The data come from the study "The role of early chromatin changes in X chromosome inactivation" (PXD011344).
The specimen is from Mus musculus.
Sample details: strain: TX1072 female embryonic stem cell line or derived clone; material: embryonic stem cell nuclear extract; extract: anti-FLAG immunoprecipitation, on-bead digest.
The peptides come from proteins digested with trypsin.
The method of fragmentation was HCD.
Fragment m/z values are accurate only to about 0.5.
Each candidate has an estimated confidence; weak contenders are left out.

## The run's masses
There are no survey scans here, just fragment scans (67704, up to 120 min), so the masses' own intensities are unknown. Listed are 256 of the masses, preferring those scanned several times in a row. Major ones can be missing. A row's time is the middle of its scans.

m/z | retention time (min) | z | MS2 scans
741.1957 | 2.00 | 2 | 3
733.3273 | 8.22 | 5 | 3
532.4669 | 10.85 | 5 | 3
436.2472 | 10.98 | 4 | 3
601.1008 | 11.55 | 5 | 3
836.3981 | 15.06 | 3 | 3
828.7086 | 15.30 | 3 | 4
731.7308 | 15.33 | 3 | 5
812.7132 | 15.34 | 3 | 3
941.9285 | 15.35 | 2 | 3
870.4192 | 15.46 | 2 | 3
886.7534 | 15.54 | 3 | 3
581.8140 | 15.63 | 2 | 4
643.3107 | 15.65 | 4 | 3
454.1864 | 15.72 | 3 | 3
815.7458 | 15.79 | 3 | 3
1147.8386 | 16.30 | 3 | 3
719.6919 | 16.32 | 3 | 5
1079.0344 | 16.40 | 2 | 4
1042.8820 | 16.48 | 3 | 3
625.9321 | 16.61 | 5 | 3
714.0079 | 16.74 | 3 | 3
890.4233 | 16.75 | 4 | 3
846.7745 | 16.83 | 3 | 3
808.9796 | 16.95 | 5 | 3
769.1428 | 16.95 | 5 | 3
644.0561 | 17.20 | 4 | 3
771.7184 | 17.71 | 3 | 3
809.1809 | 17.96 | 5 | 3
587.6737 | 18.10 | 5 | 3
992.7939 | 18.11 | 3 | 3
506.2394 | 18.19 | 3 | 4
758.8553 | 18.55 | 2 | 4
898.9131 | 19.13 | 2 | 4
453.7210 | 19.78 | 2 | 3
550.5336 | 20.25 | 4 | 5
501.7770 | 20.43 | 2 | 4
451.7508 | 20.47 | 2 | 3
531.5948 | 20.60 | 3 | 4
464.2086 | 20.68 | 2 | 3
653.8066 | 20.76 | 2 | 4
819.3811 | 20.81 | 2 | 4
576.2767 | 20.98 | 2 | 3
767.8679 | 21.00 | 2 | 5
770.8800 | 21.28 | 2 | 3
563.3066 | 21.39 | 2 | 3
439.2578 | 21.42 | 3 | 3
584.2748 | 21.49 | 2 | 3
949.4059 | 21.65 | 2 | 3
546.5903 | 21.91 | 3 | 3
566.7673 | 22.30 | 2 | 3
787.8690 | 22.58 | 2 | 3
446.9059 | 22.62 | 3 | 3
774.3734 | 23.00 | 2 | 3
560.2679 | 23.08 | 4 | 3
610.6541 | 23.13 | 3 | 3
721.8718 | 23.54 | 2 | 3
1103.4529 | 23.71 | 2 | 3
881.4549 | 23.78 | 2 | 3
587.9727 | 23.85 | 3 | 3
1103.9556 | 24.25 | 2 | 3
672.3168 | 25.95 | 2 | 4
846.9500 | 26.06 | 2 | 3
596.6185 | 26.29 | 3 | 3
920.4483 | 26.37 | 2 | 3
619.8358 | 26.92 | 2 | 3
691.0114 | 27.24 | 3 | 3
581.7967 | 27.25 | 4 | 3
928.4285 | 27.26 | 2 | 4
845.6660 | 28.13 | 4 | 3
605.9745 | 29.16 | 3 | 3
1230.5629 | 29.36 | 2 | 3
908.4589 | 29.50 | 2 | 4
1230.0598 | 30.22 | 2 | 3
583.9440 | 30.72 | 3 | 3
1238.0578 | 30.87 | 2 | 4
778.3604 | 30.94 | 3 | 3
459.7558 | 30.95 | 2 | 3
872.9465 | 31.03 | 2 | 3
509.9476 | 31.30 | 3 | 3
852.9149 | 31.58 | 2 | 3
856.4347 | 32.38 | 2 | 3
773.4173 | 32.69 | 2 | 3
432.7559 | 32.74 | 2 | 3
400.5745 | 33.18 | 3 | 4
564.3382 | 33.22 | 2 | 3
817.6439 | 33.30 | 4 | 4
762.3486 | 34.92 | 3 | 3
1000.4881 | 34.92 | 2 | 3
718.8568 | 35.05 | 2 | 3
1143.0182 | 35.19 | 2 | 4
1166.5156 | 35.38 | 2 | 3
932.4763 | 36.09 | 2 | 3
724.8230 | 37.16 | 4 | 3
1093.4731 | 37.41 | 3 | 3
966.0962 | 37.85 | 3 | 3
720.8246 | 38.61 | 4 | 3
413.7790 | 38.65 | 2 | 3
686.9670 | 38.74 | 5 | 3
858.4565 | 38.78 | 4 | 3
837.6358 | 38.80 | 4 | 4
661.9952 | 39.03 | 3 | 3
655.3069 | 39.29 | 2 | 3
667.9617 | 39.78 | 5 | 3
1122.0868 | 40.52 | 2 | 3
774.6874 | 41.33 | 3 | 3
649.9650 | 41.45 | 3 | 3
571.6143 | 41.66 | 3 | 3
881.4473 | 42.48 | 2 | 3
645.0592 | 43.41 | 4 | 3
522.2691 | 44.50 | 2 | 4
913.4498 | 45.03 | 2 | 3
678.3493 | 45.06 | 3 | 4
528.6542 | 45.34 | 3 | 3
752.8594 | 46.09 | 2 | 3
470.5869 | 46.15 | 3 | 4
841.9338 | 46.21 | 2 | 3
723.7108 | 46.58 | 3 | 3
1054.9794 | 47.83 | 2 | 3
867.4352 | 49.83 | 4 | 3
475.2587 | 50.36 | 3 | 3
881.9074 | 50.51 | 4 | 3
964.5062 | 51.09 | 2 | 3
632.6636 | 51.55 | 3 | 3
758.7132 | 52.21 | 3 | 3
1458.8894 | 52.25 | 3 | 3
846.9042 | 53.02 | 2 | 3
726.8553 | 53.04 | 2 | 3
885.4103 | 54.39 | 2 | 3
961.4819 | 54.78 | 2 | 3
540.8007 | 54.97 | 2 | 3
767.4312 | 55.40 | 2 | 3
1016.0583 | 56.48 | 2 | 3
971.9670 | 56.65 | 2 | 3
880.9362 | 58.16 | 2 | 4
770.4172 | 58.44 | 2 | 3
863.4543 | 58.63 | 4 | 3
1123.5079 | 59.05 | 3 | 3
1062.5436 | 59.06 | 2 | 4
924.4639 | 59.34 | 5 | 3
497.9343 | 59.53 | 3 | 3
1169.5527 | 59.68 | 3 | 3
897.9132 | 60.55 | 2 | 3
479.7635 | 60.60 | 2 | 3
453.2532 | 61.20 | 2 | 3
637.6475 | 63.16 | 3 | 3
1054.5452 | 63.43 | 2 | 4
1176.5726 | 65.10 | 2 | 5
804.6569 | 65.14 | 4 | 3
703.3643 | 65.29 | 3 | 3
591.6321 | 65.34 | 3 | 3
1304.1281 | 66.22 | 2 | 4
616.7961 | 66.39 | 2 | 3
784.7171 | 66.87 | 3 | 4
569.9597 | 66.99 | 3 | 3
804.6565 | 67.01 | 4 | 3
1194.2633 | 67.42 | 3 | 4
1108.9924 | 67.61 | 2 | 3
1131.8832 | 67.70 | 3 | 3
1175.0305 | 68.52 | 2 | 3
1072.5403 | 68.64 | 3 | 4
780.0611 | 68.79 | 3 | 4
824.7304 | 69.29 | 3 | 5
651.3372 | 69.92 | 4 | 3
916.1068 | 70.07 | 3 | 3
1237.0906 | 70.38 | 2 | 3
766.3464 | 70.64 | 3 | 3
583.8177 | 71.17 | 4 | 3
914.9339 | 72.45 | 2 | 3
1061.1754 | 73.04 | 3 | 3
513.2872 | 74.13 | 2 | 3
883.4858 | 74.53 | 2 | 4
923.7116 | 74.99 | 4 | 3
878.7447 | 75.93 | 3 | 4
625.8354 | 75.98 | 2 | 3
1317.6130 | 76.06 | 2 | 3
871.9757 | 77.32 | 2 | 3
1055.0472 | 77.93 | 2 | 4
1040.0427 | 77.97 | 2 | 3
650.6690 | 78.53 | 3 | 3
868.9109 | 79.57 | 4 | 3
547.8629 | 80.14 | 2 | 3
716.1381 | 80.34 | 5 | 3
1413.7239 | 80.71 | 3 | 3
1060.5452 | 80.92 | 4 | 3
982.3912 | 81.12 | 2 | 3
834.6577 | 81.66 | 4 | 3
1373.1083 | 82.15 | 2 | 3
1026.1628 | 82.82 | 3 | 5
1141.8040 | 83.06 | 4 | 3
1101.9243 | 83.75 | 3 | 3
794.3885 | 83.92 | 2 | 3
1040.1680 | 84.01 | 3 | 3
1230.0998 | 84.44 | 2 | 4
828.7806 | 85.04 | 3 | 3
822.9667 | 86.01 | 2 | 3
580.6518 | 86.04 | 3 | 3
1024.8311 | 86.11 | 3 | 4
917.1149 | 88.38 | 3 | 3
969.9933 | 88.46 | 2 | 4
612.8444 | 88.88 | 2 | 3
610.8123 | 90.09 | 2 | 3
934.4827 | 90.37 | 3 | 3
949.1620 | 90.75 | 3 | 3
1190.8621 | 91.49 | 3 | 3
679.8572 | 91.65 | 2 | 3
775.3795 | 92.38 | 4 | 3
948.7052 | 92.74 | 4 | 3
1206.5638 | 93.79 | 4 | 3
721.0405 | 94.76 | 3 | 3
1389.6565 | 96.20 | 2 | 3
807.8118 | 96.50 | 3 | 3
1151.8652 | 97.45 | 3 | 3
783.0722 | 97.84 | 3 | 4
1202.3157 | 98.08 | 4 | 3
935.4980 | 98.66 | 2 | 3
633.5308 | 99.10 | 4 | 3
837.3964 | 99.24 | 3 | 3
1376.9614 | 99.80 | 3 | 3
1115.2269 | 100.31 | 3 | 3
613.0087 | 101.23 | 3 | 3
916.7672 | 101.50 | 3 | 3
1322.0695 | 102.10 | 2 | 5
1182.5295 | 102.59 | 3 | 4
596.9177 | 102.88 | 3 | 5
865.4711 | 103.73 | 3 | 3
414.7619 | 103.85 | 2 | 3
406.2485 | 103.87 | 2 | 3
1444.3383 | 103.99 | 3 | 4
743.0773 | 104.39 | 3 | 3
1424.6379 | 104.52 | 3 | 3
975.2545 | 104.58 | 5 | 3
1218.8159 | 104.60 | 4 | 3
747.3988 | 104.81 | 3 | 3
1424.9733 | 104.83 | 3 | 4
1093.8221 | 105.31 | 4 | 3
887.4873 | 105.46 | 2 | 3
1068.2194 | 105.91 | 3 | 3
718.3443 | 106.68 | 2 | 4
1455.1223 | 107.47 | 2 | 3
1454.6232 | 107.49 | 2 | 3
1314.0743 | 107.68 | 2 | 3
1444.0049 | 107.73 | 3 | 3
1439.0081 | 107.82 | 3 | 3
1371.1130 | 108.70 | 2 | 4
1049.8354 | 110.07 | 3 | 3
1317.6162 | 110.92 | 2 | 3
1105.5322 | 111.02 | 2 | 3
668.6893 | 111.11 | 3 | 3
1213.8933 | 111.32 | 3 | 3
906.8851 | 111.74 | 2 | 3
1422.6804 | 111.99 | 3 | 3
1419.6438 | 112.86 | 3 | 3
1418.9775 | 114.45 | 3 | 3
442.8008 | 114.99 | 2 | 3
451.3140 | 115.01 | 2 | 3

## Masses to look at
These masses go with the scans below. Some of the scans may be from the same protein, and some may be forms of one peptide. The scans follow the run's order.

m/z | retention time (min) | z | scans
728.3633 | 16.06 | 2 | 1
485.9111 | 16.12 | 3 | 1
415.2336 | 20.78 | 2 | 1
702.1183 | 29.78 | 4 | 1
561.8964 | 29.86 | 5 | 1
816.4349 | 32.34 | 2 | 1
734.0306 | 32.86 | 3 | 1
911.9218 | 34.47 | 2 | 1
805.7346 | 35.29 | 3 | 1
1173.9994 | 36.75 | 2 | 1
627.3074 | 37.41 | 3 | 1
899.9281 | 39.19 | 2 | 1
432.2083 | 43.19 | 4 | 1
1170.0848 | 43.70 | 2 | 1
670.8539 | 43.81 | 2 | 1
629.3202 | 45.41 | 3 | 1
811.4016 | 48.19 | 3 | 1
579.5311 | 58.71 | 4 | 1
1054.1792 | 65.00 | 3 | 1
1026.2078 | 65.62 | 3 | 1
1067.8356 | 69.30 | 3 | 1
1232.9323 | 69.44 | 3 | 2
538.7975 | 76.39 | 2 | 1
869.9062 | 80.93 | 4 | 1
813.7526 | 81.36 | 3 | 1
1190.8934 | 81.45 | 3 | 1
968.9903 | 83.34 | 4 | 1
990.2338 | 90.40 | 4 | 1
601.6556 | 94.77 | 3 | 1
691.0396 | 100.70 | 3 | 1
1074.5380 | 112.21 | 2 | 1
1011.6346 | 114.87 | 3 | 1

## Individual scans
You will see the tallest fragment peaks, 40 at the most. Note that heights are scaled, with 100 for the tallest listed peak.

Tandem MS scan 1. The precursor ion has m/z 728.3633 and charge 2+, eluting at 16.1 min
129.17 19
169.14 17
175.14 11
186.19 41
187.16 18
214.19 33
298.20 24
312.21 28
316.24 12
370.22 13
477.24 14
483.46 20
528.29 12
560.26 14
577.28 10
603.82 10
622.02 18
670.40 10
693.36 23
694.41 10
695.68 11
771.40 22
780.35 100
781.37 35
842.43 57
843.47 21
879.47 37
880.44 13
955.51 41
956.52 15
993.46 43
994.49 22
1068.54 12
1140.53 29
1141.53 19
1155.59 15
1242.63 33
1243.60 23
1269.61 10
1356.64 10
Annotation:
y1+	175.14
y2+	312.21
y5+	670.40
y6+	771.40
y7+	842.43
y8+	955.51
y9+	1068.54
y10+	1155.59
y11+	1242.63
y11++	622.02
b2+	214.19
b4-H2O+	370.22
a2+	186.19
y7+ 13C	843.47
y8+ 13C	956.52
y11+ 13C	1243.60
Plausible peptides:
1) NVSSLIATNEDHR (99%)
From: Adenomatous polyposis coli protein (Apc, Q61315)

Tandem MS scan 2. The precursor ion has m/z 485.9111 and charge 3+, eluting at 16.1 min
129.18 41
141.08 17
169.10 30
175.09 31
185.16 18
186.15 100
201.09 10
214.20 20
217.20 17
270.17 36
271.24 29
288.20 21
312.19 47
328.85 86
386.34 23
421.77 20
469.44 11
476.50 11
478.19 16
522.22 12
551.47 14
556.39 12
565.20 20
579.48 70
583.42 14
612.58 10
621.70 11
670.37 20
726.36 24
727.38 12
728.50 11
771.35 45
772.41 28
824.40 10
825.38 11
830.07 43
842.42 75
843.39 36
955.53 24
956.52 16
The same neutral mass as scan 1, in a different charge state and at about the same time. Recurring here: scan 1's b2+, y1+, y2+, y5+, y6+, y7+, y8+ and y11++.
Annotation:
y1+	175.09
y2+	312.19
y4+	556.39
y5+	670.37
y6+	771.35
y6++	386.34
y7+	842.42
y7++	421.77
y8+	955.53
y8++	478.19
y11++	621.70
b2+	214.20
y7-H2O+	824.40
y7-NH3+	825.38
y8-H2O++	469.44
a2+	186.15
y6+ 13C	772.41
y7+ 13C	843.39
y8+ 13C	956.52
Plausible peptides:
1) NVSSLIATNEDHR (99%)
From: Adenomatous polyposis coli protein (Apc, Q61315)

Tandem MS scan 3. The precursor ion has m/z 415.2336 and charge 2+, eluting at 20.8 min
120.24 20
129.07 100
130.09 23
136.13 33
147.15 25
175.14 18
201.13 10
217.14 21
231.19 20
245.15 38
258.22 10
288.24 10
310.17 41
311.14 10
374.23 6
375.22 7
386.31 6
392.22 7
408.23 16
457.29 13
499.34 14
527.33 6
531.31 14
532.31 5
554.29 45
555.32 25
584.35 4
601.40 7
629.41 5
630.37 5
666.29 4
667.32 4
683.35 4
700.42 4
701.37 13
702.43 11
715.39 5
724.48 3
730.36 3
Annotation:
y1+	147.15
y4++	201.13
y5+	499.34
y7+	701.37
b5+	527.33
b6+	584.35
b7+	683.35
y1-H2O+	129.07
b7-NH3+	666.29
Plausible peptides:
1) QAMVPGVK (90%)
From: Isoform 2 of RAS protein activator like-3 (Rasal3, Q8C2K5-2)

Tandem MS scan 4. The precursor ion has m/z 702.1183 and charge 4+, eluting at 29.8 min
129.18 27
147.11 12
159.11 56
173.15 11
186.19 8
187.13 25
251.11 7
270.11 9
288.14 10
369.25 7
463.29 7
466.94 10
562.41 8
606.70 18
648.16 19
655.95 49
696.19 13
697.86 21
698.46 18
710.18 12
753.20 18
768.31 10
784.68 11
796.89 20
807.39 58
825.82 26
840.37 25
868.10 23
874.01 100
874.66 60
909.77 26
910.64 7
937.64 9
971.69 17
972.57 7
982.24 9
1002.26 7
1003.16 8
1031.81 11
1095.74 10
Annotation:
y1+	147.11
y4+	463.29
y5+	562.41
y8++	466.94
y13++	784.68
y16++	982.24
y17++	1031.81
y18++	1095.74
y20+++	807.39
y21+++	840.37
y22+++	874.01
b2+	187.13
b3+	288.14
b16++	937.64
b17++	1002.26
y1-H2O+	129.18
b3-H2O+	270.11
b4-H2O+	369.25
a2+	159.11
p-H2O++++	697.86
Plausible peptides:
1) SVTVTQKVEEHEETFEEKLVSTKK (99%)
From: Neurofilament medium polypeptide (Nefm, P08553)

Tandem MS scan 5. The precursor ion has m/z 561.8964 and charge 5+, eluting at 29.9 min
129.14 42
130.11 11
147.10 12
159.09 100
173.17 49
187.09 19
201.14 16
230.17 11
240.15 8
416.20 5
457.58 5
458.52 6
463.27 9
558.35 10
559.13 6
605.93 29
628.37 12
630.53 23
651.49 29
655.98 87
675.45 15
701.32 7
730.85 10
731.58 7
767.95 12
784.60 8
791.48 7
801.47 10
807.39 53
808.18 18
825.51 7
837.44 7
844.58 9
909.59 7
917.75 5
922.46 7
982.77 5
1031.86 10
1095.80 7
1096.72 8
Same neutral mass as scan 4, in a different charge state and at about the same time. Shared peaks include that scan's b2+, y1+, y4+, y13++, y17++, y18++ and y20+++.
Annotation:
y1+	147.10
y4+	463.27
y6+	675.45
y13++	784.60
y15++	917.75
y17++	1031.86
y18++	1095.80
y18+++	730.85
y20+++	807.39
b2+	187.09
y1-H2O+	129.14
b8-H2O+	825.51
a2+	159.09
b22+++ or y14-NH3++	844.58
p-H2O^5	558.35
Plausible peptides:
1) SVTVTQKVEEHEETFEEKLVSTKK (90%)
From: Neurofilament medium polypeptide (Nefm, P08553)

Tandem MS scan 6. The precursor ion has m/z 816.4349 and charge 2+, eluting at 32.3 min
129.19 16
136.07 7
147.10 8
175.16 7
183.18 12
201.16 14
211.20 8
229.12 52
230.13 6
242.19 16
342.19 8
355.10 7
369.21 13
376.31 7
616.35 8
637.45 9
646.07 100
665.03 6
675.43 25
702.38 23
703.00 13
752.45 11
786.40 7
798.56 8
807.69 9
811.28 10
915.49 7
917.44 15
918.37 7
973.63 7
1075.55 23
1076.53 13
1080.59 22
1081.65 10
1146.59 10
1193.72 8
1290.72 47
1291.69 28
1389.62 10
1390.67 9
Annotation:
y1+	147.10
y8+	917.44
y10+	1193.72
y11+	1290.72
y11++	646.07
y12++	702.38
b2+	229.12
b3+	342.19
y1-H2O+	129.19
a2+	201.16
p-H2O++	807.69
immonium Y	136.07
y8+ 13C	918.37
y11+ 13C	1291.69
Plausible peptides:
1) MPLPEFTIKHYAGK (90%)
From: Unconventional myosin-XV (Myo15a, Q9QZZ4)

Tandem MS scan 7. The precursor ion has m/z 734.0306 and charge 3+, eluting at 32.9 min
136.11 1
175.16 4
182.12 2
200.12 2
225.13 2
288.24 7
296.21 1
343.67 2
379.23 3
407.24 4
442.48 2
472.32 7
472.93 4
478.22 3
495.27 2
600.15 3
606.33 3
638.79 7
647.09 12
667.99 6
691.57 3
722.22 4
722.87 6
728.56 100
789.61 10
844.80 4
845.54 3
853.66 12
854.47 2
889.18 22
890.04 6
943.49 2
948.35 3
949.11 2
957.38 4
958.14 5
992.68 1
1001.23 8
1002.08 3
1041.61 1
Annotation:
y1+	175.16
y2+	288.24
y7+	943.49
y7++	472.32
y10++	647.09
y13++	789.61
y14++	853.66
y15++	889.18
y17++	1001.23
y18+++	691.57
b2+	200.12
b5+	495.27
b4-NH3+	407.24
b5-NH3+	478.22
b6-NH3+	606.33
immonium Y	136.11
Plausible peptides:
1) QASHAQLGDAYDQEIRELR (99%)
From: Neurofilament medium polypeptide (Nefm, P08553)

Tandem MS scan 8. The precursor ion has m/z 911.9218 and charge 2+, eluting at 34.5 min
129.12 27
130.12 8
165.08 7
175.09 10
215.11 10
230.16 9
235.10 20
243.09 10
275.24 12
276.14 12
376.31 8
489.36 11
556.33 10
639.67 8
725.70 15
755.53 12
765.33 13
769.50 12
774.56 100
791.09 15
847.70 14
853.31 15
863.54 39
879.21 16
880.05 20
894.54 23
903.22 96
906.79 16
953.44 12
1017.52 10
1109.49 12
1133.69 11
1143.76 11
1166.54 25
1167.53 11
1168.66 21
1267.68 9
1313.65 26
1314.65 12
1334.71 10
Annotation:
y1+	175.09
y7+	853.31
y9+	1109.49
y10+	1166.54
y11+	1313.65
y13++	774.56
b2+	276.14
y13-H2O++	765.33
b8-NH3+	953.44
p-H2O++	903.22
y10+ 13C	1167.53
y11+ 13C	1314.65
Plausible peptides:
1) FQPHFGQQECVSPYR (99%)
From: Adenomatous polyposis coli protein (Apc, Q61315)

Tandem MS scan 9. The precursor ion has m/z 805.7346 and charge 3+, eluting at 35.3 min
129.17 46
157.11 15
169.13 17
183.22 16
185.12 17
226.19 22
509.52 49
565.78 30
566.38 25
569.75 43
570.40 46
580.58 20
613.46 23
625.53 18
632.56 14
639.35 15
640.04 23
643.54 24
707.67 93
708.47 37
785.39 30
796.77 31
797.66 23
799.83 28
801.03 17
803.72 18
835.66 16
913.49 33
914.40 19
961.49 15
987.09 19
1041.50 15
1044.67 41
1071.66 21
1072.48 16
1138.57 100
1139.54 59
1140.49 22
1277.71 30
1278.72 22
Annotation:
y4+	613.46
y6+	785.39
y7+	913.49
y8+	1041.50
y9+	1138.57
y9++	569.75
y10++	643.54
b2+	185.12
b10++	509.52
b11++	565.78
b12+	1277.71
b12++	639.35
b16-H2O++	835.66
a2+ or y1-H2O+	157.11
p-H2O+++	799.83
y7+ 13C	914.40
y9+ 13C	1139.54
b12+ 13C	1278.72
Plausible peptides:
1) SPVEKPHNGALFPQQGDFQYR (90%)
From: Solute carrier family 35 member E1 (Slc35e1, Q8CD26)

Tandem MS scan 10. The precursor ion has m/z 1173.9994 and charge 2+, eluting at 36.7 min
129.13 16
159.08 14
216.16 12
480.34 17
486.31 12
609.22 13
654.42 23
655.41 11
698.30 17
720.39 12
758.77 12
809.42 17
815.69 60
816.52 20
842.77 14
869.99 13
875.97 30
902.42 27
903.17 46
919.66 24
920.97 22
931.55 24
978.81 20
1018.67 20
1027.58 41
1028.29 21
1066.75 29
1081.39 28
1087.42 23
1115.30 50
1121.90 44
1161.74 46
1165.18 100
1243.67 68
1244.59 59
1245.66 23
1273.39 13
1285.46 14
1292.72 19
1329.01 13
Annotation:
y3+	480.34
y4+	609.22
y6+	809.42
y17++	1066.75
b2+	216.16
b6+	698.30
b9+	1028.29
b11+	1273.39
b15++	869.99
b17++	1027.58
y1-H2O+	129.13
y5-H2O+	720.39
p-H2O++	1165.18
immonium W	159.08
Plausible peptides:
1) SQLECHSDQNMHQAEEWFK (90%)
From: Neurofilament medium polypeptide (Nefm, P08553)

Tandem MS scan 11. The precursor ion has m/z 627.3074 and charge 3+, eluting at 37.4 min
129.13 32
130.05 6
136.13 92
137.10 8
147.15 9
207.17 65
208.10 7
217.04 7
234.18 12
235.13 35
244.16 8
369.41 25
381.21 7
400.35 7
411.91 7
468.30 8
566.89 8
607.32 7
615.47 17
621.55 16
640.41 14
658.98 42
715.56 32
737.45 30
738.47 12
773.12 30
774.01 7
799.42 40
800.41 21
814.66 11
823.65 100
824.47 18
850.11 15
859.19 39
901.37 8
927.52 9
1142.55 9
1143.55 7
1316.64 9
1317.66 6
Annotation:
y1+	147.15
y2+	234.18
y3+	381.21
y4+	468.30
y7+	799.42
y7++	400.35
y8+	927.52
y10+	1142.55
y12+	1316.64
y12++	658.98
y13++	715.56
y14++	773.12
y15++	823.65
y16++	859.19
b2+	235.13
y1-H2O+	129.13
y16-H2O++	850.11
a2+	207.17
y11++ or y5+	615.47
p-H2O+++	621.55
immonium Y	136.13
y7+ 13C	800.41
y10+ 13C	1143.55
y12+ 13C	1317.66
Plausible peptides:
1) YATDISSSQKPSFSFSK (99%)
From: Adenomatous polyposis coli protein (Apc, Q61315)

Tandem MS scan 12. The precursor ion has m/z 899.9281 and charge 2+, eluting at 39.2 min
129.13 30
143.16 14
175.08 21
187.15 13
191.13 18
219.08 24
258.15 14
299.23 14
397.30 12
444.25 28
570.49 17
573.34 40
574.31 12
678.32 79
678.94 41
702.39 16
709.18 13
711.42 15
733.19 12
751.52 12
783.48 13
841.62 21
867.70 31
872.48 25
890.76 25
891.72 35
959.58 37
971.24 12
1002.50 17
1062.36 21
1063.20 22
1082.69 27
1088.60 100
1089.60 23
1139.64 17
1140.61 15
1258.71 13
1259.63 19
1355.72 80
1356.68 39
Annotation:
y1+	175.08
y5+	573.34
y6+	702.39
y8+	872.48
y9+	959.58
y10+	1088.60
y12+	1258.71
y13+	1355.72
y13++	678.32
b2+	129.13
b3+	258.15
b5+	444.25
b8+	711.42
y5+ 13C	574.31
y10+ 13C	1089.60
y13+ 13C	1356.68
Plausible peptides:
1) GAEGEPGIESGLEPTEAR (99%)
From: Next to BRCA1 gene 1 protein (Nbr1, P97432)

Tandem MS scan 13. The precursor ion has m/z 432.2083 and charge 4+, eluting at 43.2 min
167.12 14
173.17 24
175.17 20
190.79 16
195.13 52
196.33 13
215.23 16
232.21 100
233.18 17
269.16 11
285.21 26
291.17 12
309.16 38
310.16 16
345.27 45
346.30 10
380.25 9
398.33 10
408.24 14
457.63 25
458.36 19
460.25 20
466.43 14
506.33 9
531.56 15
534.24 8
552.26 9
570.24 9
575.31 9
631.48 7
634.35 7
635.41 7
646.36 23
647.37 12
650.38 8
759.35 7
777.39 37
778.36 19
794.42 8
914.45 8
Annotation:
y1+	175.17
y2+	232.21
y3+	345.27
y3++	173.17
y4+	460.25
y5+	575.31
y6+	646.36
y7+	777.39
y8+	914.45
y8++	457.63
y9++	531.56
y11++	631.48
b2+	195.13
b3+	309.16
b4+	408.24
b6+	552.26
y2-NH3+	215.23
y7-H2O+	759.35
b3-H2O+	291.17
b6-H2O+	534.24
b8-H2O+	794.42
b9-H2O++	466.43
a2+	167.12
a4+	380.25
y7+ 13C	778.36
Plausible peptides:
1) GHNVGSLFHMADDLGR (99%)
From: Dystrophin Dp71b (Dmd, A0A023ZT56)

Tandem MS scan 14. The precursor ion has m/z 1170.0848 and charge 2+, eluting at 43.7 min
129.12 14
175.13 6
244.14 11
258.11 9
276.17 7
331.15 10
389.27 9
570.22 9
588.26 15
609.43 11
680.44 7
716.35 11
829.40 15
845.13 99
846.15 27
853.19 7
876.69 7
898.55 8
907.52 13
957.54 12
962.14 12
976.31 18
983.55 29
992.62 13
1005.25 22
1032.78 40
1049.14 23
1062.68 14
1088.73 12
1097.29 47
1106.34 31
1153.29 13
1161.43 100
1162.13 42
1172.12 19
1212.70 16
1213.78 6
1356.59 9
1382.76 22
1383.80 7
Annotation:
y2+	276.17
y3+	389.27
y5+	609.43
y6+	680.44
y8+	983.55
y10+	1212.70
y12+	1382.76
y15++	876.69
y17++	1005.25
b3+	331.15
b5+	588.26
b6+	716.35
b7+	829.40
b8+	957.54
b12+	1356.59
b17++	976.31
b18++	1032.78
b19++	1097.29
y1-H2O+	129.12
y2-H2O+	258.11
b5-H2O+	570.22
p-H2O++	1161.43
y10+ 13C	1213.78
y12+ 13C	1383.80
Plausible peptides:
1) SNEKEQLQGLNDRFAGYIEK (99%)
From: Neurofilament medium polypeptide (Nefm, P08553)

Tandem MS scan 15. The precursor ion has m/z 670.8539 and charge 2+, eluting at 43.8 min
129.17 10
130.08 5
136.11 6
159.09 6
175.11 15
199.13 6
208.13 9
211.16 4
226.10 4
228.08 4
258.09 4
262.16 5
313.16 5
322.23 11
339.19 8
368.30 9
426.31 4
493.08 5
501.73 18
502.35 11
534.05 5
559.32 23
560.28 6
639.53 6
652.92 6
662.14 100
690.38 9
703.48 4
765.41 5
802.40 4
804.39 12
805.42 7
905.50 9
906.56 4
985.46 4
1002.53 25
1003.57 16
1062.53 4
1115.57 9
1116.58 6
Annotation:
y1+	175.11
y2+	262.16
y5+	559.32
y6+	690.38
y7+	804.39
y8+	905.50
y9+	1002.53
y9++	501.73
y10+	1115.57
b2+	226.10
b3+	339.19
y9-NH3+	985.46
b2-H2O+	208.13
b3-NH3+	322.23
b7-NH3+	765.41
b10-NH3+	1062.53
p-H2O++	662.14
y5+ 13C	560.28
y7+ 13C	805.42
y8+ 13C	906.56
y9+ 13C	1003.57
y10+ 13C	1116.58
Plausible peptides:
1) QPLPTNMPSISR (99%)
From: Adenomatous polyposis coli protein (Apc, Q61315)

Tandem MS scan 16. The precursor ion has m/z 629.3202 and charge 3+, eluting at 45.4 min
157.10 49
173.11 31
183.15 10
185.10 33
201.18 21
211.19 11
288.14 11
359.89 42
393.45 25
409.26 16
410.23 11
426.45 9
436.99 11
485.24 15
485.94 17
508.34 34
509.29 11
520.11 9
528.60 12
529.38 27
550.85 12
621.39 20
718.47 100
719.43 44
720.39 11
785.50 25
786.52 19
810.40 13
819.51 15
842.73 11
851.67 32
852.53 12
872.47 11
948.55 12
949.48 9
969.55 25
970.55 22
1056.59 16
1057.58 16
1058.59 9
Annotation:
y3+	409.26
y4+	508.34
y5+	621.39
y6+	718.47
y6++	359.89
y7+	819.51
y8+	948.55
y14++	851.67
b2+	185.10
b7+	810.40
a2+ or y1-H2O+	157.10
y4+ 13C	509.29
y6+ 13C	719.43
Plausible peptides:
1) SPPEHYVQETPLVFSR (99%)
From: Adenomatous polyposis coli protein (Apc, Q61315)

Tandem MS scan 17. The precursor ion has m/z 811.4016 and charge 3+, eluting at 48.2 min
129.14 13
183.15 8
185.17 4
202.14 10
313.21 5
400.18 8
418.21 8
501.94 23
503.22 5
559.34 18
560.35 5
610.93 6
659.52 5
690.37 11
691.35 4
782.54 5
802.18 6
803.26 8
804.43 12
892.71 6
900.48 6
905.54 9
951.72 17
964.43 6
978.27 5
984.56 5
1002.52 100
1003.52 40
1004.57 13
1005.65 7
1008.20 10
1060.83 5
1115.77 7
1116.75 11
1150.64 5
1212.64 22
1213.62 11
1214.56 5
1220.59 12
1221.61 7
Against scan 15, this peptide measures about 1091.49 Da heavier. Recurring here: that scan's y5+, y6+, y7+, y8+, y9+ and y9++.
Annotation:
y5+	559.34
y6+	690.37
y7+	804.43
y8+	905.54
y9+	1002.52
y9++	501.94
y11+	1212.64
y17++	951.72
y18++	1008.20
y21+++	782.54
b2+	202.14
b4+	418.21
b9+	964.43
b11+	1220.59
b11++	610.93
b12++	659.52
y9-H2O+	984.56
b2-NH3+	185.17
b4-H2O+	400.18
y5+ 13C	560.35
y6+ 13C	691.35
y9+ 13C	1003.52
y11+ 13C	1213.62
b11+ 13C	1221.61
Plausible peptides:
1) SNSEISSQMKQPLPTNMPSISR (99%)
From: Adenomatous polyposis coli protein (Apc, Q61315)

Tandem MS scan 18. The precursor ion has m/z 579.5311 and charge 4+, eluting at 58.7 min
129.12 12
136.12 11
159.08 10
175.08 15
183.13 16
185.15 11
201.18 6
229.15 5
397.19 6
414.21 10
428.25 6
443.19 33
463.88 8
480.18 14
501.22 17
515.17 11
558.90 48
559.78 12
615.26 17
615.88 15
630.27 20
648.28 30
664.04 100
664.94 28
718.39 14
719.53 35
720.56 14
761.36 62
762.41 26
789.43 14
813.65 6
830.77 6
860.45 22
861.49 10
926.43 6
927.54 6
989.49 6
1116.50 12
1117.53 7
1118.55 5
Annotation:
y1+	175.08
y5+	718.39
y6+	789.43
y7+	926.43
y7++	463.88
y9+	1116.50
y9++	558.90
y10++	615.26
y11++	664.04
y11+++	443.19
b3+	414.21
b4+	501.22
b5+	648.28
b6+	761.36
b7+	860.45
b8+	989.49
y12-H2O++	719.53
b3-NH3+	397.19
b5-H2O+	630.27
y4-NH3+ or y8++	515.17
immonium Y	136.12
immonium W	159.08
b6+ 13C	762.41
b7+ 13C	861.49
y9+ 13C	1117.53
Plausible peptides:
1) [Acetyl]-AYHSFLVEPISCHAWNKDR (99%)
From: Actin-related protein 2/3 complex subunit 1B (Arpc1b, Q9WV32)

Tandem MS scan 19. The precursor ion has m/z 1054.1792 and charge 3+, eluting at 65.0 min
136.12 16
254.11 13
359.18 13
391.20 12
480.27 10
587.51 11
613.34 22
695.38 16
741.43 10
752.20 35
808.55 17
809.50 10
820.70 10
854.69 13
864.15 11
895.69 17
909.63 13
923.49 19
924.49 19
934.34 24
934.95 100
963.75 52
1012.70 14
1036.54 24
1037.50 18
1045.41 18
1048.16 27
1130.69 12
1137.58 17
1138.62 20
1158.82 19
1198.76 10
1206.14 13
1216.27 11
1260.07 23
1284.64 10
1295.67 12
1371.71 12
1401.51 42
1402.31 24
Annotation:
y3+	391.20
y14++	752.20
y17++	895.69
y21++	1158.82
y22++	1216.27
y23++	1260.07
y24+++	864.15
y27+++	963.75
b4+	359.18
b23++	1198.76
b25++	1284.64
b3-H2O+	254.11
y26++ or y13+	1401.51
p-H2O+++	1048.16
Plausible peptides:
1) ASLSPDASDFEHITADTPSRPLSATSNPFK with an M+1 precursor (70%)
From: Cytospin-B (Specc1, Q5SXY1), if the peptide is right

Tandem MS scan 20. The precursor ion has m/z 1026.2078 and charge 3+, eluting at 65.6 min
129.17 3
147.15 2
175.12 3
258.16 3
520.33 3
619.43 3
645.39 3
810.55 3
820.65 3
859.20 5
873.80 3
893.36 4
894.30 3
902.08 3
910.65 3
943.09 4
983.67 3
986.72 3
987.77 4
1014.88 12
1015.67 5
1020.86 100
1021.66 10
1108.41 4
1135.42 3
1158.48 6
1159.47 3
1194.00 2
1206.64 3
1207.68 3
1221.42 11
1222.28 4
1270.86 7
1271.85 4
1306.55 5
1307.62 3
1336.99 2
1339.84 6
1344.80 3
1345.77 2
Annotation:
y1+	147.15
y5+	645.39
y12+	1344.80
y20++	1135.42
y22++	1221.42
y23++	1270.86
y24+++	893.36
y27+++	983.67
b11+	1206.64
b15++	810.55
b17++	910.65
y2-NH3+	258.16
b5-NH3+	520.33
b6-NH3+	619.43
b23-H2O++	1207.68
y12+ 13C	1345.77
Plausible peptides:
1) QGTLHVGDEIREINGISVANQTVEQLQK (90%)
From: Peripheral plasma membrane protein CASK (Cask, O70589)

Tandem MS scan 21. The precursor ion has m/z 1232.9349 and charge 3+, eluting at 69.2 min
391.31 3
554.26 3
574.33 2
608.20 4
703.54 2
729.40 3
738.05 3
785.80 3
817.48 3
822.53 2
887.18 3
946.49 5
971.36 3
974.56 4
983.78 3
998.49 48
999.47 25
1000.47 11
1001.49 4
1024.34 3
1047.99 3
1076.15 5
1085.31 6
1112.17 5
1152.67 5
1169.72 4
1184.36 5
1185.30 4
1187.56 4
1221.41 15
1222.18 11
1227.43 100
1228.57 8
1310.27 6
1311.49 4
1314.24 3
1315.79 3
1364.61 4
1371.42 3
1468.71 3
Annotation:
y5+	574.33
y6+	703.54
y7+	817.48
y8+	946.49
y10+	1187.56
y11+	1315.79
y15++	887.18
y19++	1112.17
y27+++	1085.31
y29+++	1152.67
b8+	971.36
b12++	738.05
y25-H2O+++ or b25+++	998.49
Plausible peptides:
1) QLSDIEERHNHDLSSYQDTIQQLENELRGTK (90%)
From: Neurofilament medium polypeptide (Nefm, P08553)

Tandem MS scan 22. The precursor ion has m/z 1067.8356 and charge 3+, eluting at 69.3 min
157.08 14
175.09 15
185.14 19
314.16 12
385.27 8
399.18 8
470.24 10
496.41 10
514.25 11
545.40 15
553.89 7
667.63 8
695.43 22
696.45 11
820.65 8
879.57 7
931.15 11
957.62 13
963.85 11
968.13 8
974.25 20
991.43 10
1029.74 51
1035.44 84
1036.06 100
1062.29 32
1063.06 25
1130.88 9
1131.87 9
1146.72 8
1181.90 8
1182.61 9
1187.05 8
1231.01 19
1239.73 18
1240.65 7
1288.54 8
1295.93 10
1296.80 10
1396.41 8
Annotation:
y1+	175.09
y3+	399.18
y4+	470.24
y6+	695.43
y9++	545.40
y19++	1130.88
y21++	1231.01
y22++	1288.54
b2+	185.14
b3+	314.16
b4+	385.27
b5+	514.25
y9-H3PO4++	496.41
y10-H3PO4++	553.89
y12-H3PO4++	667.63
y23-H3PO4++	1295.93
a2+ or y1-H2O+	157.08
p-H3PO4+++	1035.44
y6+ 13C	696.45
Plausible peptides:
1) ALEAELDAQHLSETFDNIDNLS[Phospho]PKASHR (90%)
From: Adenomatous polyposis coli protein (Apc, Q61315)

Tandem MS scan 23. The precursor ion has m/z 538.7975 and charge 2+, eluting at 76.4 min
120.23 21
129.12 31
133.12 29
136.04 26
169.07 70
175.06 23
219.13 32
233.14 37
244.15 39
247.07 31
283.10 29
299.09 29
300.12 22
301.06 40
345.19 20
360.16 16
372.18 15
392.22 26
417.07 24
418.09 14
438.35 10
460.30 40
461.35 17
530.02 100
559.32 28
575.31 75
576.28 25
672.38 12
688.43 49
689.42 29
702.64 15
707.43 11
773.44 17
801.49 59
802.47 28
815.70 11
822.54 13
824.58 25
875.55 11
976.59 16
Annotation:
y1+	175.06
y3+	460.30
y4+	575.31
y5+	688.43
y5++	345.19
y6+	801.49
y6-H2O++	392.22
b3-NH3+	372.18
p-H2O++	530.02
immonium F	120.23
y3+ 13C	461.35
y4+ 13C	576.28
y5+ 13C	689.42
y6+ 13C	802.47
Plausible peptides:
1) QFLIDWVR (90%)
From: ATP-dependent RNA helicase DHX29 (Dhx29, Q6PGC1)

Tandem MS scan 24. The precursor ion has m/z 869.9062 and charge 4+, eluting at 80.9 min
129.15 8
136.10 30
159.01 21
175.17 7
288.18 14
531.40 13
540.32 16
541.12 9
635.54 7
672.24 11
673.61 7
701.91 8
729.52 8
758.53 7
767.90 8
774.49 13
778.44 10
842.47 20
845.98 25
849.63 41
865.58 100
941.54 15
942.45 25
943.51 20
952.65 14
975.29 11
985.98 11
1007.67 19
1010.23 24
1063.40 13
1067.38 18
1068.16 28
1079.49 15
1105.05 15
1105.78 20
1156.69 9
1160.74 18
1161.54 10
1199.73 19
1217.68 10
Annotation:
y1+	175.17
y8+	942.45
y10+	1156.69
y19++	1160.74
b14++	778.44
b19++	1079.49
b22+++	845.98
b28+++	1063.40
y16-H2O++	952.65
b20+++ or y19+++	774.49
p-H2O++++	865.58
immonium Y	136.10
Plausible peptides:
1) VRNGSCSIPQDLR[Methyl]DEIKECYDVYSVSSEDR (50%)
2) VR[Methyl]NGSCSIPQDLRDEIKECYDVYSVSSEDR (20%)
From: Polycystin-2 (Pkd2, O35245), if the peptide is right

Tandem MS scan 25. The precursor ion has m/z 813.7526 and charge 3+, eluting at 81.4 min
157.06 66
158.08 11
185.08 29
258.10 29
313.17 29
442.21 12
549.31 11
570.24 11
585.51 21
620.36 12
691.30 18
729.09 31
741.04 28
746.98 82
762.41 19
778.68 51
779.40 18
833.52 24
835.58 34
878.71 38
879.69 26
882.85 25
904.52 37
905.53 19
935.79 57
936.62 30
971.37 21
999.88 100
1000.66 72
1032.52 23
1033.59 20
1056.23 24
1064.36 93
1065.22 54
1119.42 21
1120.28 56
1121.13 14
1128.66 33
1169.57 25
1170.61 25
Annotation:
y5+	549.31
y6+	620.36
y7+	691.30
y8+	762.41
y9+	833.52
y10+	904.52
y11+	1032.52
y12+	1169.57
y12++	585.51
y15++	729.09
y16++	778.68
y18++	878.71
y19++	935.79
y20++	971.37
y21++	999.88
y22++	1064.36
b2+	185.08
b3+	313.17
b4+	442.21
b6+	570.24
y1-H2O+ or a2+	157.06
y10+ 13C	905.53
Plausible peptides:
1) AIQEGANSIVSSLHQAAAAAACLSR (99%)
From: Adenomatous polyposis coli protein (Apc, Q61315)

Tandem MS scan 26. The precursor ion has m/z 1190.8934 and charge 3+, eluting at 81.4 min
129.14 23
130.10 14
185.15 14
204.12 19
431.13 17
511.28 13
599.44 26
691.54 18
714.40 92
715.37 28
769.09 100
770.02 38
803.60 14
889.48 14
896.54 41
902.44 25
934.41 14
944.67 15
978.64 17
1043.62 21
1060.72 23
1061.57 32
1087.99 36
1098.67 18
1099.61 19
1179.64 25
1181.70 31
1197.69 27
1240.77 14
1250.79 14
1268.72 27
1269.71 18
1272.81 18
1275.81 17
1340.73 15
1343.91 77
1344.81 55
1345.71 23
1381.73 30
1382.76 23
Annotation: none made
Plausible peptides: no confident match

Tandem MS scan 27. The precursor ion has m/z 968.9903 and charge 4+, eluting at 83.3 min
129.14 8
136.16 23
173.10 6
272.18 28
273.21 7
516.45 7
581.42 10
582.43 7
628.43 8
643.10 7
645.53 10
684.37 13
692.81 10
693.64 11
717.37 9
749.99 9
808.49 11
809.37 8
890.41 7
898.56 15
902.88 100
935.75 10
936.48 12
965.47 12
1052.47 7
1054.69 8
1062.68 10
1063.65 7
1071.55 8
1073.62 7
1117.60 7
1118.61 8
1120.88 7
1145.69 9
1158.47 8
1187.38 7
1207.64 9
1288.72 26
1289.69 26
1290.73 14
Annotation: none made
Plausible peptides: no confident match

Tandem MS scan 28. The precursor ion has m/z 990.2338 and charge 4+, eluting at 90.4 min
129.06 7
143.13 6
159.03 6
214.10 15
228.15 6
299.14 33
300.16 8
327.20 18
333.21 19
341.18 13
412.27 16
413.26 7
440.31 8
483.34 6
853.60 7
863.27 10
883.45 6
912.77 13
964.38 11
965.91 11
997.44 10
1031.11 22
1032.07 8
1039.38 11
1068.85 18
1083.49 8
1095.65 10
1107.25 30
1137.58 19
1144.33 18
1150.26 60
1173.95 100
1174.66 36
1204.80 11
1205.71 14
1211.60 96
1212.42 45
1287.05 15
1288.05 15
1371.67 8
Annotation:
y2+	333.21
y9+	1137.58
y11+	1371.67
y22+++	883.45
y25+++	997.44
y26+++	1031.11
y27+++	1068.85
y28+++	1107.25
y29+++	1150.26
y30+++	1173.95
y31+++	1211.60
y34+++	1287.05
b3+	214.10
b4+	327.20
b5+	440.31
b24+++	863.27
a4+	299.14
a5+	412.27
a6+	483.34
immonium W	159.03
Plausible peptides:
1) VGGILAEDLTLDLKDLQRPDSEHAFSPDSENFDWK (90%)
From: a variant or close relative of Adenomatous polyposis coli protein (Apc, Q61315)

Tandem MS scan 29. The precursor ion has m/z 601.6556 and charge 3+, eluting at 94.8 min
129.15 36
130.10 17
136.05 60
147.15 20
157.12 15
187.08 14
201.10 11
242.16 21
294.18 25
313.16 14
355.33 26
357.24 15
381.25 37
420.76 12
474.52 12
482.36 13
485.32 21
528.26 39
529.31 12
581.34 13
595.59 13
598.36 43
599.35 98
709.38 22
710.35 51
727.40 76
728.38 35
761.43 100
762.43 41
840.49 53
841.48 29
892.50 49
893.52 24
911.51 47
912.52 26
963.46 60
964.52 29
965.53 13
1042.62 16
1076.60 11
Annotation:
y1+	147.15
y2+	294.18
y3+	381.25
y4+	528.26
y5+	599.35
y6+	727.40
y7+	840.49
y7++	420.76
y8+	911.51
y9+	1042.62
b2+	242.16
b4+	485.32
b5+	598.36
b6+	761.43
b7+	892.50
b8+	963.46
b8++	482.36
b9+	1076.60
y1-H2O+	129.15
y6-H2O+	709.38
y6-NH3+	710.35
y5-H2O+ or b5-NH3+	581.34
immonium Y	136.05
y4+ 13C	529.31
y6+ 13C	728.38
b6+ 13C	762.43
y7+ 13C	841.48
b7+ 13C	893.52
y8+ 13C	912.52
b8+ 13C	964.52
Plausible peptides:
1) KLQDLYMALQAFSFK (99%)
From: ATP-dependent RNA helicase DHX29 (Dhx29, Q6PGC1)

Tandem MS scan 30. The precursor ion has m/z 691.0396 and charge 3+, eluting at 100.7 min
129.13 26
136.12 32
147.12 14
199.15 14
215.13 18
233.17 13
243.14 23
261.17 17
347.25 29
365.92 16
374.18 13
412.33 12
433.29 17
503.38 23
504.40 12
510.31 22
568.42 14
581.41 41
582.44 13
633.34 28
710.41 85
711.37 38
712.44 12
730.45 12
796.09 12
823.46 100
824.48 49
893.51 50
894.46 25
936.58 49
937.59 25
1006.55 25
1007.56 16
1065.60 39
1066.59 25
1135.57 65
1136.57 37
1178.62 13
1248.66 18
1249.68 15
Annotation: none made
Plausible peptides: unassigned

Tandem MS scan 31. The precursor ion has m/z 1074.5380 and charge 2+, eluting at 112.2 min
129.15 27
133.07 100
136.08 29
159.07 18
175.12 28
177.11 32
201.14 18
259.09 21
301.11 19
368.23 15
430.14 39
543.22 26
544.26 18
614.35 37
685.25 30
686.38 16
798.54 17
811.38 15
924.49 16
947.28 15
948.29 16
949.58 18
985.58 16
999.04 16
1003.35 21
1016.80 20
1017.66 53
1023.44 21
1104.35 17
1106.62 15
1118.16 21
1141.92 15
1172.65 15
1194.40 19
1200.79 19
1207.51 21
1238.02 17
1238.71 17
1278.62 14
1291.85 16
Annotation: none made
Plausible peptides: not identified

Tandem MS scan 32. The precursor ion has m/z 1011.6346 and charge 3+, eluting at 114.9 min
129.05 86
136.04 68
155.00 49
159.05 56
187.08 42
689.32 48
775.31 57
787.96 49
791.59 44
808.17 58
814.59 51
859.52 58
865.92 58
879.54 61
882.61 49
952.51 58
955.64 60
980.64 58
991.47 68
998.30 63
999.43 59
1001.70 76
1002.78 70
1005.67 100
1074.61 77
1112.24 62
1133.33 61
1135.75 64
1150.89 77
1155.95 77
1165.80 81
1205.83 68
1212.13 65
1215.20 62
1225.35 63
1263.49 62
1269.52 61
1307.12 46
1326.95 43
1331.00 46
Annotation: none made
Plausible peptides: none found

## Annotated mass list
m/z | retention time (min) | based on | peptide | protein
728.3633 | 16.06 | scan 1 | NVSSLIATNEDHR | Apc
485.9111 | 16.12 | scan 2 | NVSSLIATNEDHR | Apc
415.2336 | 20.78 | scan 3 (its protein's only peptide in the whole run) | QAMVPGVK | Rasal3 (rests on one peptide)
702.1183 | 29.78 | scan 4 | SVTVTQKVEEHEETFEEKLVSTKK | Nefm
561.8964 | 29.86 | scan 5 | SVTVTQKVEEHEETFEEKLVSTKK | Nefm
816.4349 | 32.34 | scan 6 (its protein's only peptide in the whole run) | MPLPEFTIKHYAGK | Myo15a (rests on one peptide)
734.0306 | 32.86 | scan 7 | QASHAQLGDAYDQEIRELR | Nefm
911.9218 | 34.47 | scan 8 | FQPHFGQQECVSPYR | Apc
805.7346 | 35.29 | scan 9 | SPVEKPHNGALFPQQGDFQYR | Slc35e1
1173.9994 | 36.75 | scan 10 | SQLECHSDQNMHQAEEWFK | Nefm
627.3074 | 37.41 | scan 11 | YATDISSSQKPSFSFSK | Apc
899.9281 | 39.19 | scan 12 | GAEGEPGIESGLEPTEAR | Nbr1
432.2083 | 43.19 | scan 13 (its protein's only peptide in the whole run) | GHNVGSLFHMADDLGR | Dmd (rests on one peptide)
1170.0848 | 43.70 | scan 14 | SNEKEQLQGLNDRFAGYIEK | Nefm
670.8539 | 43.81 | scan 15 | QPLPTNMPSISR | Apc
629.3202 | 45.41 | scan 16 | SPPEHYVQETPLVFSR | Apc
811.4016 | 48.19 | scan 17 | SNSEISSQMKQPLPTNMPSISR | Apc
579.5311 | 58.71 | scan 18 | [Acetyl]-AYHSFLVEPISCHAWNKDR | Arpc1b
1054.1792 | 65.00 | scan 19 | ASLSPDASDFEHITADTPSRPLSATSNPFK with an M+1 precursor (uncertain) | Specc1, if the peptide is right
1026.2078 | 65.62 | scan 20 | QGTLHVGDEIREINGISVANQTVEQLQK | Cask
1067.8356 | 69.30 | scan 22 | ALEAELDAQHLSETFDNIDNLS[Phospho]PKASHR | Apc
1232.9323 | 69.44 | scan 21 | QLSDIEERHNHDLSSYQDTIQQLENELRGTK | Nefm
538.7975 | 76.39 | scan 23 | QFLIDWVR | Dhx29
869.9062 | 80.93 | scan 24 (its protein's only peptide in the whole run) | VRNGSCSIPQDLR[Methyl]DEIKECYDVYSVSSEDR (uncertain) | Pkd2, if the peptide is right (rests on one peptide)
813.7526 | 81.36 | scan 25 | AIQEGANSIVSSLHQAAAAAACLSR | Apc
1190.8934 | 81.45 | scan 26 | unassigned | -
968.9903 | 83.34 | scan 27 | unassigned | -
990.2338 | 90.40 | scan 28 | VGGILAEDLTLDLKDLQRPDSEHAFSPDSENFDWK | a variant or close relative of Apc
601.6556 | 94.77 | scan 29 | KLQDLYMALQAFSFK | Dhx29
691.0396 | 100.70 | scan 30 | unassigned | -
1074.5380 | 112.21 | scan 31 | unassigned | -
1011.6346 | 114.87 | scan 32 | unassigned | -

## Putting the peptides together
- Scans 1, 2, 8, 11, 15, 16, 17, 22, 25 and 28: 9 peptides of Adenomatous polyposis coli protein (Apc, Q61315) or of its close relatives.
- Scans 4, 5, 7, 10, 14 and 21: 5 peptides of Neurofilament medium polypeptide (Nefm, P08553). These scans cover residues 97-116, 138-156, 273-291, 342-372 and 808-831 of its 848 residues.
- Scans 23 and 29: 2 peptides of ATP-dependent RNA helicase DHX29 (Dhx29, Q6PGC1). These scans cover residues 121-135 and 379-386 of its 1365 residues.